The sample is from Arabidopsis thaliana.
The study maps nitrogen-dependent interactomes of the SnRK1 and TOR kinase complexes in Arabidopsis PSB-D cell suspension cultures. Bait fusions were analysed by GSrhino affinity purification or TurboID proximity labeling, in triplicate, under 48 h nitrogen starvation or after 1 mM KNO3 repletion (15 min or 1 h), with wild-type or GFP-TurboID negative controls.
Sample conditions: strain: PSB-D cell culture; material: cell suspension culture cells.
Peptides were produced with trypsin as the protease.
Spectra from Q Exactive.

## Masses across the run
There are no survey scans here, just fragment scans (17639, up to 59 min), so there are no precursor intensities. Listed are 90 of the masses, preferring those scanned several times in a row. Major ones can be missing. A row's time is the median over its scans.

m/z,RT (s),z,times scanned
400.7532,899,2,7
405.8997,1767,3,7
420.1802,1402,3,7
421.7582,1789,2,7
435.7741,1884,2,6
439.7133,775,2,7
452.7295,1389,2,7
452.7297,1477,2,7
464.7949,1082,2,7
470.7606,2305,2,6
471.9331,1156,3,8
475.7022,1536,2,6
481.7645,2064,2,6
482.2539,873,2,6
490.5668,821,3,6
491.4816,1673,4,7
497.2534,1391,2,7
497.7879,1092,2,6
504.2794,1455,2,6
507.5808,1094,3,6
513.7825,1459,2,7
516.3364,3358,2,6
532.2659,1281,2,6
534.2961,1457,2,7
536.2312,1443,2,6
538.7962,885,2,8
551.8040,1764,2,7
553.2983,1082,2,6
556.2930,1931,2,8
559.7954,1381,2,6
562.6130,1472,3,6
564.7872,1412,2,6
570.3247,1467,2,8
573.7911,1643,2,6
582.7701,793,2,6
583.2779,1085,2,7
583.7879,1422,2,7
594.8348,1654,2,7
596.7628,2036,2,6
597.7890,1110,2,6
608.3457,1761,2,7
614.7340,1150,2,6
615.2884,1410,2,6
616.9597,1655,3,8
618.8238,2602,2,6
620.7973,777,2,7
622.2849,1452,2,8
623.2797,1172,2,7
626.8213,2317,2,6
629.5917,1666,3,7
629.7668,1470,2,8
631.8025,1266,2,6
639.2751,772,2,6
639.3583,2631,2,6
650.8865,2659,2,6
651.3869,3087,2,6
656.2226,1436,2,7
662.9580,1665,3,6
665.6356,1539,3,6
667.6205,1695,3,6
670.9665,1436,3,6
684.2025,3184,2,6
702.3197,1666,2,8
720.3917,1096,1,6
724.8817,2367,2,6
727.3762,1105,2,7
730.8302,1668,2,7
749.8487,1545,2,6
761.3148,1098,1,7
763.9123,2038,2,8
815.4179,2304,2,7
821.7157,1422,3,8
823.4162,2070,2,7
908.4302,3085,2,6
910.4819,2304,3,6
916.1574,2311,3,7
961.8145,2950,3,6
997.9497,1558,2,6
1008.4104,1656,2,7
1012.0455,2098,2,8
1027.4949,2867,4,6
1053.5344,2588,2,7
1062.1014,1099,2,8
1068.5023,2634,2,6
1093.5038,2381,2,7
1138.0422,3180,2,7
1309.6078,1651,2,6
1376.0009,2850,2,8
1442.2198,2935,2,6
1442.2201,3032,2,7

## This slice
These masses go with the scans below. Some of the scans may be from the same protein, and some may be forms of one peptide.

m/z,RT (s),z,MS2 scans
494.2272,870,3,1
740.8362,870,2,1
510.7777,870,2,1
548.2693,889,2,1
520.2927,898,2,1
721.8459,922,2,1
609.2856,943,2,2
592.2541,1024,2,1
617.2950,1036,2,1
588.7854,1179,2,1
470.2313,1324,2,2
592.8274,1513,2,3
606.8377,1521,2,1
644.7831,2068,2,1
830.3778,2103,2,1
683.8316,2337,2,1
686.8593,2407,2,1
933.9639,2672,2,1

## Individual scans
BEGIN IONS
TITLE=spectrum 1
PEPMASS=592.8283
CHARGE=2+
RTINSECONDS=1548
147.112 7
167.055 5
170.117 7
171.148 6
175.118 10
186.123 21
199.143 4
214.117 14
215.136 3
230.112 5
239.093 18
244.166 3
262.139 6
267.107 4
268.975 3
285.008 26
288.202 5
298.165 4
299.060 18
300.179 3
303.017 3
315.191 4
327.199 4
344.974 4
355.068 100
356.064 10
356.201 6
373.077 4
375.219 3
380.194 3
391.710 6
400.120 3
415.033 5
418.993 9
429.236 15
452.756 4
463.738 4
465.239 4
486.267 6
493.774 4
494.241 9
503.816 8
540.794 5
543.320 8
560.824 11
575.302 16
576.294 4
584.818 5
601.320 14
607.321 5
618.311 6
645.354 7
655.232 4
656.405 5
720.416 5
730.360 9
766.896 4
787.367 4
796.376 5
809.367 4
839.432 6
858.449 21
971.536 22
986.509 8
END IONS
Hits:
1) NVIKEPELDK: almost certain
From: Ribosomal RNA small subunit methyltransferase G (At2g45990, A0A178W200)
Fragment matches:
  147.112 y1
  186.123 a2
  214.117 b2
  262.139 y2
  327.199 b3
  375.219 y3
  486.267 y8(2+)
  601.320 y5
  730.360 y6
  858.449 y7
  971.536 y8

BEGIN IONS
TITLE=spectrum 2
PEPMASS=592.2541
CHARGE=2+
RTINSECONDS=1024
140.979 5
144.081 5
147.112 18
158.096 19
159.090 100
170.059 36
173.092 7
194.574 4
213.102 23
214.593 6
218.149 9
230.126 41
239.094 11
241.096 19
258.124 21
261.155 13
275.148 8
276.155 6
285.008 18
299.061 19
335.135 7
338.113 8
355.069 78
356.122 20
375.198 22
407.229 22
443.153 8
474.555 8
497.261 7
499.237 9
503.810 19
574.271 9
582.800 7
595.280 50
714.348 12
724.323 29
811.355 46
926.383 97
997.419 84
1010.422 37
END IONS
Hits:
1) WADSEGYNNK: almost certain
From: Protein NEDD1 (NEDD1, B3H5K9)
Fragment matches:
  147.112 y1
  159.090 W immonium
  230.126 a2
  258.124 b2
  261.155 y2
  335.135 int GYN
  375.198 y3
  595.280 y5
  724.323 y6
  811.355 y7
  926.383 y8
  997.419 y9

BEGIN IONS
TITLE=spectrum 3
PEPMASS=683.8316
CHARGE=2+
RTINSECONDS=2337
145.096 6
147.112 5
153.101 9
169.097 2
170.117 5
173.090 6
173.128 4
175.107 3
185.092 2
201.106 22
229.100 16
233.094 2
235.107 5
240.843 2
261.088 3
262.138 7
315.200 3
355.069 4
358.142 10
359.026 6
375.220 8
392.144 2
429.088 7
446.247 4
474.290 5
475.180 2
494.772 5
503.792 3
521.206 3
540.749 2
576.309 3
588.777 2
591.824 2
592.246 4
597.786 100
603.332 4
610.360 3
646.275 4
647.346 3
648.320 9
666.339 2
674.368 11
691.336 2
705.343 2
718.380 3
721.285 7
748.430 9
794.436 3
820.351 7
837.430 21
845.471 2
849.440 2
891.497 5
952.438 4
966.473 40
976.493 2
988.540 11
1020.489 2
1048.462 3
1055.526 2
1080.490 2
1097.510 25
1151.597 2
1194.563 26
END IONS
Hits:
1) ATPMEYAEVLDK: almost certain
From: TPR5 (At1g56440, A0A178WG02)
Fragment matches:
  145.096 a2
  147.112 y1
  173.090 b2
  201.106 int PM-28
  229.100 int PM
  233.094 int ME-28
  235.107 int YA
  261.088 int ME
  262.138 y2
  358.142 int PME
  375.220 y3
  474.290 y4
  521.206 int PMEY
  540.749 y9-17(2+)
  588.777 y10-18(2+)
  597.786 y10(2+)
  603.332 y5
  674.368 y6
  721.285 int PMEYAE
  837.430 y7
  966.473 y8
  1080.490 y9-17
  1097.510 y9
  1194.563 y10

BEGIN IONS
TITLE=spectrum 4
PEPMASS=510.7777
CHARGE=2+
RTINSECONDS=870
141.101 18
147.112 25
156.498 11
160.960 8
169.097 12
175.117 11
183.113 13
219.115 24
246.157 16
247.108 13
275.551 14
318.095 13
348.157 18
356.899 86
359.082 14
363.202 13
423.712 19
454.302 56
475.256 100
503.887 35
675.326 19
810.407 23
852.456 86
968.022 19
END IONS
Hits: none found

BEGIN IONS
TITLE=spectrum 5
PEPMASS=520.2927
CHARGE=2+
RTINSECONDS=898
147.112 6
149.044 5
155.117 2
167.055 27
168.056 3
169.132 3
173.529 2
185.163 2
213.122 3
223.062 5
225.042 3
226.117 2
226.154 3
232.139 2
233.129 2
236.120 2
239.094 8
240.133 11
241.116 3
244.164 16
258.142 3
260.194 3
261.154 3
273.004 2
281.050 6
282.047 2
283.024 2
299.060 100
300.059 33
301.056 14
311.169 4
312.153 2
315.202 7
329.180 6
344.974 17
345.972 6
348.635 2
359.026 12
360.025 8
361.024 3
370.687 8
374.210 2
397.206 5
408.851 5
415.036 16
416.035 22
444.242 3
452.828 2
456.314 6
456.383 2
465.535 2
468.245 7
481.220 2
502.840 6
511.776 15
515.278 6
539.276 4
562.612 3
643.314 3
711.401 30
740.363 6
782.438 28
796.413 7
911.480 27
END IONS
Hits:
1) KEAPVAEAPK: almost certain
From: Probable elongation factor 1-gamma 1 (At1g09640, O04487)
Fragment matches:
  147.112 y1
  226.154 y2-18
  240.133 b2-18
  241.116 b2-17
  244.164 y2
  258.142 b2
  311.169 b3-18
  312.153 b3-17
  315.202 y3
  329.180 b3
  397.206 int EAPV
  444.242 y4
  468.245 int PVAEA
  511.776 precursor-17(2+)
  515.278 y5
  711.401 y7
  782.438 y8
  796.413 b8
  911.480 y9

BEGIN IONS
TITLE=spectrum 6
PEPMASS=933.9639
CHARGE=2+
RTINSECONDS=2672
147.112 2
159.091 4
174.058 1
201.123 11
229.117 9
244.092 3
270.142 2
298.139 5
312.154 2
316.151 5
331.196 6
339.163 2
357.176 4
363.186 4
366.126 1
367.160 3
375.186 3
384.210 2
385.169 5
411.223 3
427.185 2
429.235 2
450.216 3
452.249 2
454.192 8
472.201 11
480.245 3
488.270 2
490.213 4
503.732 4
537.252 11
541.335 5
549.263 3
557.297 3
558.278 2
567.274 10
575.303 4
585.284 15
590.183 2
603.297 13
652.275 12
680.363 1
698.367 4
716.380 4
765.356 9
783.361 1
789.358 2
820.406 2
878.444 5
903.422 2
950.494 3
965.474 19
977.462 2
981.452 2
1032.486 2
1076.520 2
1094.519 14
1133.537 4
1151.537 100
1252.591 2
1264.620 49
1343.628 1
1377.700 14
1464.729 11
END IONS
Hits:
1) DLSSSLIGESLLDSSSEK: almost certain
From: TPR5 (At1g56440, A0A178WG02)
Fragment matches:
  147.112 y1
  201.123 a2
  229.117 b2
  298.139 b3-18
  316.151 b3
  363.186 y3
  375.186 int LSSS
  385.169 b4-18
  429.235 int SLLD
  450.216 y4
  472.201 b5-18
  490.213 b5
  537.252 y5
  567.274 y11-18(2+)
  575.303 a6
  585.284 b6-18
  603.297 b6
  652.275 y6
  698.367 b7-18
  716.380 b7
  765.356 y7
  878.444 y8
  965.474 y9
  1076.520 y10-18
  1094.519 y10
  1133.537 y11-18
  1151.537 y11
  1264.620 y12
  1377.700 y13
  1464.729 y14

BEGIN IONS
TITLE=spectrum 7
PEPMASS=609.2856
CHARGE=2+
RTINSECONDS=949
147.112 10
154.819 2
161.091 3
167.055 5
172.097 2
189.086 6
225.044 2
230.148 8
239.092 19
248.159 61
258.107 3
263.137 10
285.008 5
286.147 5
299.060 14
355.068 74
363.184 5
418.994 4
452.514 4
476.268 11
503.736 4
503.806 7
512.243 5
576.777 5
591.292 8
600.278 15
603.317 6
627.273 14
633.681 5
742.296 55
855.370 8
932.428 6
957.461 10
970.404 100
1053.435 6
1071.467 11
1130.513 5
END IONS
Hits:
1) REPEDDIDTK: almost certain
From: Nucleolin 1 (NUCL1, Q9FVQ1)
Fragment matches:
  147.112 y1
  230.148 y2-18
  248.159 y2
  286.147 b2
  363.184 y3
  476.268 y4
  512.243 b4
  591.292 y5
  600.278 precursor-18(2+)
  627.273 b5
  742.296 b6
  855.370 b7
  932.428 y8
  970.404 b8
  1053.435 b9-18
  1071.467 b9

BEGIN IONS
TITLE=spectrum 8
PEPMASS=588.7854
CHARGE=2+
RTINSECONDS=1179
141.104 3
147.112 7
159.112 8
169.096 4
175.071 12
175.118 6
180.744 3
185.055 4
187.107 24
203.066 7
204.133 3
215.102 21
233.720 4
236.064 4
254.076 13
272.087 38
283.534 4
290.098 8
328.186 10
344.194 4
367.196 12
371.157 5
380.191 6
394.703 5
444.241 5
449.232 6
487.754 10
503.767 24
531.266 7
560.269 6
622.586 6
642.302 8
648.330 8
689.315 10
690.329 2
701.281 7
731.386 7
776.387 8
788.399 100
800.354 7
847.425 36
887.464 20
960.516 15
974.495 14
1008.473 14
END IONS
Hits:
1) DSSVGNLHGYK: almost certain
From: RAF-like serine/threonine-protein kinase 20 (RAF20, Q9SAJ2)
Fragment matches:
  147.112 y1
  159.112 int SV-28
  169.096 int SV-18
  175.071 a2
  185.055 b2-18
  187.107 int SV
  203.066 b2
  272.087 b3-18
  290.098 b3
  367.196 y3
  371.157 b4-18
  394.703 y7(2+)
  444.241 y8(2+)
  487.754 y9(2+)
  531.266 y10(2+)
  731.386 y6
  788.399 y7
  887.464 y8
  974.495 y9

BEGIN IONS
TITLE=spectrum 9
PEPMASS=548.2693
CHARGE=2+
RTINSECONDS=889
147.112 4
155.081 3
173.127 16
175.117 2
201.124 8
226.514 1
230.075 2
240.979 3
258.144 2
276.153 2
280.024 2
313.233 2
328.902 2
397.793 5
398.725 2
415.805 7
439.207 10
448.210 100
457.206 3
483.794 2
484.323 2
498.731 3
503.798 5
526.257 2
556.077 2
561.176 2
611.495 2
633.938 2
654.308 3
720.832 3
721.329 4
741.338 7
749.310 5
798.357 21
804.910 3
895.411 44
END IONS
Hits:
1) VTPGSQSYEK: almost certain
From: TPR5 (At1g56440, A0A178WG02)
Fragment matches:
  147.112 y1
  155.081 int PG
  173.127 a2
  201.124 b2
  258.144 y2-18
  276.153 y2
  439.207 y8-18(2+)
  448.210 y8(2+)
  498.731 y9(2+)
  526.257 y4
  654.308 y5
  741.338 y6
  798.357 y7
  895.411 y8

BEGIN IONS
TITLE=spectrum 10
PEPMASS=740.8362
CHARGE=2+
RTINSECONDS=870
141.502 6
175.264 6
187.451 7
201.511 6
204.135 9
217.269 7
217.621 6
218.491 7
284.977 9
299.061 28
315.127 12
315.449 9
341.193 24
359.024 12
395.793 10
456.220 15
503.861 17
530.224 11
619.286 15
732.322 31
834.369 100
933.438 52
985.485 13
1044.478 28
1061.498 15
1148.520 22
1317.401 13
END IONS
Hits:
1) TGSSSQVSQYDHGK: almost certain
From: Ser-Thr protein kinase-like protein (Q9LSH3)
Fragment matches:
  204.135 y2
  315.127 b4-18
  341.193 y3
  456.220 y4
  530.224 b6-18
  619.286 y5
  732.322 precursor-17(2+)
  834.369 y7
  933.438 y8
  1044.478 y9-17
  1061.498 y9
  1148.520 y10

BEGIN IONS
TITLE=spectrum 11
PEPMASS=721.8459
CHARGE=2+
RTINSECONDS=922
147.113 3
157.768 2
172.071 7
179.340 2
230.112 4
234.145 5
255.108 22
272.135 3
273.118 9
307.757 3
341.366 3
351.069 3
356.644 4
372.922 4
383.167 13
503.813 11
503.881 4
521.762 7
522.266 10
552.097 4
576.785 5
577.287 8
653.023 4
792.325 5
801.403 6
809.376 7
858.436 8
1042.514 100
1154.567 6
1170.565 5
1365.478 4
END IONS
Hits:
1) NGTQPSGPENQVSK: almost certain
From: TPR5 (At1g56440, A0A178WG02)
Fragment matches:
  147.113 y1
  172.071 b2
  230.112 int TQ
  234.145 y2
  255.108 b3-18
  273.118 b3
  383.167 b4-18
  521.762 y10(2+)
  576.785 y11-18(2+)
  577.287 y11-17(2+)
  801.403 y7
  858.436 y8
  1042.514 y10
  1170.565 y11

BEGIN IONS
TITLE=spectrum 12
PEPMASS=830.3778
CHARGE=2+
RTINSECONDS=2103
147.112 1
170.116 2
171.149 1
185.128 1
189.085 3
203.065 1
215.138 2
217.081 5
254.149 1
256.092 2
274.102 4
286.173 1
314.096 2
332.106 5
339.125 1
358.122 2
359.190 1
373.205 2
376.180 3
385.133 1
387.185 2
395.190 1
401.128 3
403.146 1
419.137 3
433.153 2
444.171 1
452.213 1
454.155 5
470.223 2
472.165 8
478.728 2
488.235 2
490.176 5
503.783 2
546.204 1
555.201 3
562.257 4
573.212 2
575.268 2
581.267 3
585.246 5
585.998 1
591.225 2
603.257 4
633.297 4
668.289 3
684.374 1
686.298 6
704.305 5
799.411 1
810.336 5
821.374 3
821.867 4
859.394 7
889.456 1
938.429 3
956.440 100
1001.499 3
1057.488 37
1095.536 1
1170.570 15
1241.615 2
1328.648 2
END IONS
Hits:
1) SEDSALTPPEAWGGDK: almost certain
From: Protein NEDD1 (NEDD1, B3H5K9)
Fragment matches:
  147.112 y1
  185.128 int AL
  189.085 a2
  203.065 int DS
  215.138 int LT
  217.081 b2
  256.092 int DSA-18
  274.102 int DSA
  286.173 int ALT
  314.096 b3-18
  332.106 b3
  373.205 int SALT
  376.180 y4
  387.185 int DSAL
  395.190 int PPEA
  401.128 b4-18
  403.146 int EDSA
  419.137 b4
  472.165 b5-18
  478.728 y9(2+)
  490.176 b5
  562.257 y5
  581.267 int PPEAW
  585.246 b6-18
  603.257 b6
  633.297 y6
  686.298 b7-18
  704.305 b7
  821.374 precursor-18(2+)
  821.867 precursor-17(2+)
  859.394 y8
  938.429 y9-18
  956.440 y9
  1057.488 y10
  1170.570 y11
  1241.615 y12
  1328.648 y13

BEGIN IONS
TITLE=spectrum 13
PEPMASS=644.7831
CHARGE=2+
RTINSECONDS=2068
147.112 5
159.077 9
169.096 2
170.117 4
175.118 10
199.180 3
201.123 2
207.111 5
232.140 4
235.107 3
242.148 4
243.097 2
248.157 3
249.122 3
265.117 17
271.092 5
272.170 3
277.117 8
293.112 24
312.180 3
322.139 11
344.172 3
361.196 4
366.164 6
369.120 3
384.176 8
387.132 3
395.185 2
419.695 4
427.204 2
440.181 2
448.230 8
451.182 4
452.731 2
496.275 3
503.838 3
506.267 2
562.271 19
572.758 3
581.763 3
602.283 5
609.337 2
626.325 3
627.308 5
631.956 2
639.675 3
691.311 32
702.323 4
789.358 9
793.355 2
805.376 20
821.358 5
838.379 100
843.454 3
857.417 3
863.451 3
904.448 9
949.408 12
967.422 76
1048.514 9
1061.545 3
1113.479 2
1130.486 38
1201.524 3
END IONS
Hits:
1) SAYEFENSWR: almost certain
From: TPR5 (At1g56440, A0A178WG02)
Fragment matches:
  159.077 b2
  175.118 y1
  207.111 int AY-28
  235.107 int AY
  249.122 int EF-28
  265.117 int YE-28
  277.117 int EF
  293.112 int YE
  322.139 b3
  344.172 y2-17
  361.196 y2
  419.695 y6(2+)
  440.181 int YEF
  448.230 y3
  451.182 b4
  562.271 y4
  691.311 y5
  821.358 y6-17
  838.379 y6
  949.408 y7-18
  967.422 y7
  1130.486 y8
  1201.524 y9

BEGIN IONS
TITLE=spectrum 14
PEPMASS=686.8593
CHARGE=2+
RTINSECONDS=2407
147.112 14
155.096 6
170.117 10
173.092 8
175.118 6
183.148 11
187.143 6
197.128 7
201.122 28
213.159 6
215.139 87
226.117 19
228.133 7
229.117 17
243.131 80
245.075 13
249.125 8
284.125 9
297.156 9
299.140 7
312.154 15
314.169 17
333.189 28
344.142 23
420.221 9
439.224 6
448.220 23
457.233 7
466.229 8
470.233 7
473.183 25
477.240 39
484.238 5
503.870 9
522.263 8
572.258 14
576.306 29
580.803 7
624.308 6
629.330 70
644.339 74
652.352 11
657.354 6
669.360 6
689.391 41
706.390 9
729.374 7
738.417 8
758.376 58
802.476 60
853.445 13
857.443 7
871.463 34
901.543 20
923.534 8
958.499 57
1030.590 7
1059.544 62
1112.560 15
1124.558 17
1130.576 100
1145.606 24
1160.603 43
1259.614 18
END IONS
Hits:
1) LEATSLNPVDWK: almost certain
From: Chloroplast envelope quinone oxidoreductase homolog (CEQORH, Q9SV68)
Fragment matches:
  147.112 y1
  173.092 int AT
  197.128 int PV
  201.122 int SL
  215.139 a2
  228.133 int LN
  243.131 b2
  312.154 int PVD
  314.169 b3
  333.189 y2
  448.220 y3
  484.238 b5-18
  644.339 y5
  729.374 b7
  758.376 y6
  853.445 y7-18
  871.463 y7
  958.499 y8
  1059.544 y9
  1112.560 y10-18
  1130.576 y10
  1259.614 y11
Likely also present: DIDEVILVGGSTR (2+, m/z 687.37): y1 175.118, b2 229.117, b3 344.142, y4 420.221, b4 473.183, y5 477.240, b5 572.258, y6 576.306, y7 689.391, y8 802.476, y9 901.543, y10 1030.590, y11 1145.606

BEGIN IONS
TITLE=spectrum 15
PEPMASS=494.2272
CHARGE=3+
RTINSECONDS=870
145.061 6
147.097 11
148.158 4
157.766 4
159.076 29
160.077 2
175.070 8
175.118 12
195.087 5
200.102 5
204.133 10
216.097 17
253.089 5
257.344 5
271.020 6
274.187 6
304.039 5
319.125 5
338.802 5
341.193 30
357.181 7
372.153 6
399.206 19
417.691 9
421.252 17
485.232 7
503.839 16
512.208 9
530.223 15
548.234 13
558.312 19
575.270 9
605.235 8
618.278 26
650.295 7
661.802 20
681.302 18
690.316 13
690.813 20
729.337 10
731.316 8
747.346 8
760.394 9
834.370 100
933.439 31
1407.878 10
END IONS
The same neutral mass as scan 10, at another charge and at about the same time. Shared peaks include scan 10's y2, y3, y7 and y8.
Hits:
1) TGSSSQVSQYDHGK: almost certain
From: Ser-Thr protein kinase-like protein (Q9LSH3)
Fragment matches:
  145.061 int GS
  159.076 b2
  160.077 b2 M+1
  175.070 int SS
  195.087 int HG
  204.133 y2
  216.097 int SQ
  319.125 int GSSS
  341.193 y3
  417.691 y7(2+)
  530.223 b6-18
  548.234 b6
  618.278 y11(2+)
  661.802 y12(2+)
  681.302 y13-18(2+)
  690.316 y13(2+)
  690.813 y13(2+) M+1
  729.337 y6-18
  747.346 y6
  834.370 y7
  933.439 y8

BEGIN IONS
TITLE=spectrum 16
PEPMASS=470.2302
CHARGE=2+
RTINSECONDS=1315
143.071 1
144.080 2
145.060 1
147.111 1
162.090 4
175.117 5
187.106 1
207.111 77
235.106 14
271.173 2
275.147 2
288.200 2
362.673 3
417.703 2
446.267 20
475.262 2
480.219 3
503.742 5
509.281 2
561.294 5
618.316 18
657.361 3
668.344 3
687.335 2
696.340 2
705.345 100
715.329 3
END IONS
Hits:
1) SFSGDSALR: almost certain
From: TPR5 (At1g56440, A0A178WG02)
Fragment matches:
  145.060 int SG
  175.117 y1
  207.111 a2
  235.106 b2
  271.173 y2-17
  288.200 y2
  417.703 y8-18(2+)
  446.267 y4
  561.294 y5
  618.316 y6
  687.335 y7-18
  705.345 y7

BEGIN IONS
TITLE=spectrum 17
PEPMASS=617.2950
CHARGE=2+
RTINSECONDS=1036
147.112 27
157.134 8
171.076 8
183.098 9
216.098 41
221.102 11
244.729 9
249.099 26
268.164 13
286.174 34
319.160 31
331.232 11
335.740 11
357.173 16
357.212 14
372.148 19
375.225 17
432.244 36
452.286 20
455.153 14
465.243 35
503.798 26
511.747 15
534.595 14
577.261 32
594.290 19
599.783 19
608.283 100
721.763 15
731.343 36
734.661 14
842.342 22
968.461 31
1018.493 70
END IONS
Hits:
1) TNSSLHEFGNK: almost certain
From: RAF-like serine/threonine-protein kinase 20 (RAF20, Q9SAJ2)
Fragment matches:
  147.112 y1
  216.098 b2
  357.173 y6-18(2+)
  372.148 b4-18
  465.243 y4
  577.261 y5-17
  594.290 y5
  608.283 precursor-18(2+)
  731.343 y6
  1018.493 y9

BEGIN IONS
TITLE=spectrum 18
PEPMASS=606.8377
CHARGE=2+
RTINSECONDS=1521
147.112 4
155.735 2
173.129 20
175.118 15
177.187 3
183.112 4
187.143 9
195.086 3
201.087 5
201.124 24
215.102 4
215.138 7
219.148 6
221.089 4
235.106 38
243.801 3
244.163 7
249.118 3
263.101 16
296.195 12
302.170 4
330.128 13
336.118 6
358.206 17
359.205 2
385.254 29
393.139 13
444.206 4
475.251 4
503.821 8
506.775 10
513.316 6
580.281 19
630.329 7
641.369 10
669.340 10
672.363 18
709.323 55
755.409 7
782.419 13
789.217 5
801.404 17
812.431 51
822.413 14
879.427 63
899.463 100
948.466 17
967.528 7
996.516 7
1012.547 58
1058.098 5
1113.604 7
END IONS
Hits:
1) VTLSGNQQPIR: almost certain
From: Nucleoid-associated protein At4g30620, chloroplastic (At4g30620, Q9M098) (or a close relative)
Fragment matches:
  173.129 a2
  175.118 y1
  183.112 b2-18
  187.143 int TL-28
  201.124 b2
  215.138 int TL
  296.195 b3-18
  302.170 int TLS
  385.254 y3
  506.775 y9(2+)
  513.316 y4
  641.369 y5
  755.409 y6
  812.431 y7
  899.463 y8
  1012.547 y9
  1113.604 y10
Likely also present: DFFEGKEPNK (2+, m/z 605.79): y1 147.112, b2 263.101, y3 358.206, y6 672.363, y7 801.404, y8 948.466

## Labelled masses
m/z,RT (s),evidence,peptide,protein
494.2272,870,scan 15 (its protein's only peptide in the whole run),TGSSSQVSQYDHGK,Ser-Thr protein kinase-like protein (Q9LSH3) (rests on one peptide)
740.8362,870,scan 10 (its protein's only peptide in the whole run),TGSSSQVSQYDHGK,Ser-Thr protein kinase-like protein (Q9LSH3) (rests on one peptide)
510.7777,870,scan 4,unknown,-
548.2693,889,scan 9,VTPGSQSYEK,TPR5 (A0A178WG02)
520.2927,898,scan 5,KEAPVAEAPK,At1g09640
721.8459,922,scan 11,NGTQPSGPENQVSK,TPR5 (A0A178WG02)
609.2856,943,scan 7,REPEDDIDTK,NUCL1
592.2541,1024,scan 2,WADSEGYNNK,NEDD1
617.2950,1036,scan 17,TNSSLHEFGNK,RAF20
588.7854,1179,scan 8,DSSVGNLHGYK,RAF20
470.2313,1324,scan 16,SFSGDSALR,TPR5 (A0A178WG02)
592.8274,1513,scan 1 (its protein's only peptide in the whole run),NVIKEPELDK,Ribosomal RNA small subunit methyltransferase G (A0A178W200) (rests on one peptide)
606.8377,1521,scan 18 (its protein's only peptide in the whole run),VTLSGNQQPIR,At4g30620 (or a close relative) (rests on one peptide)
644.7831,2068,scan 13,SAYEFENSWR,TPR5 (A0A178WG02)
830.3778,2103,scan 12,SEDSALTPPEAWGGDK,NEDD1
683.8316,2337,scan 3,ATPMEYAEVLDK,TPR5 (A0A178WG02)
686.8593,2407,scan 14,LEATSLNPVDWK,CEQORH
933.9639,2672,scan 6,DLSSSLIGESLLDSSSEK,TPR5 (A0A178WG02)

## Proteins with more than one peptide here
- Scans 2 and 12: 2 peptides of Protein NEDD1 (NEDD1, B3H5K9). These scans cover residues 426-435 and 500-515 of its 782 residues.
- Scans 3, 6, 9, 11, 13 and 16: 6 peptides of TPR5 (At1g56440, A0A178WG02). These scans cover residues 71-88, 293-302, 310-323, 355-373 and 456-467 of its 476 residues.
- Scans 8 and 17: 2 peptides of RAF-like serine/threonine-protein kinase 20 (RAF20, Q9SAJ2). These scans cover residues 128-138 and 153-163 of its 1248 residues.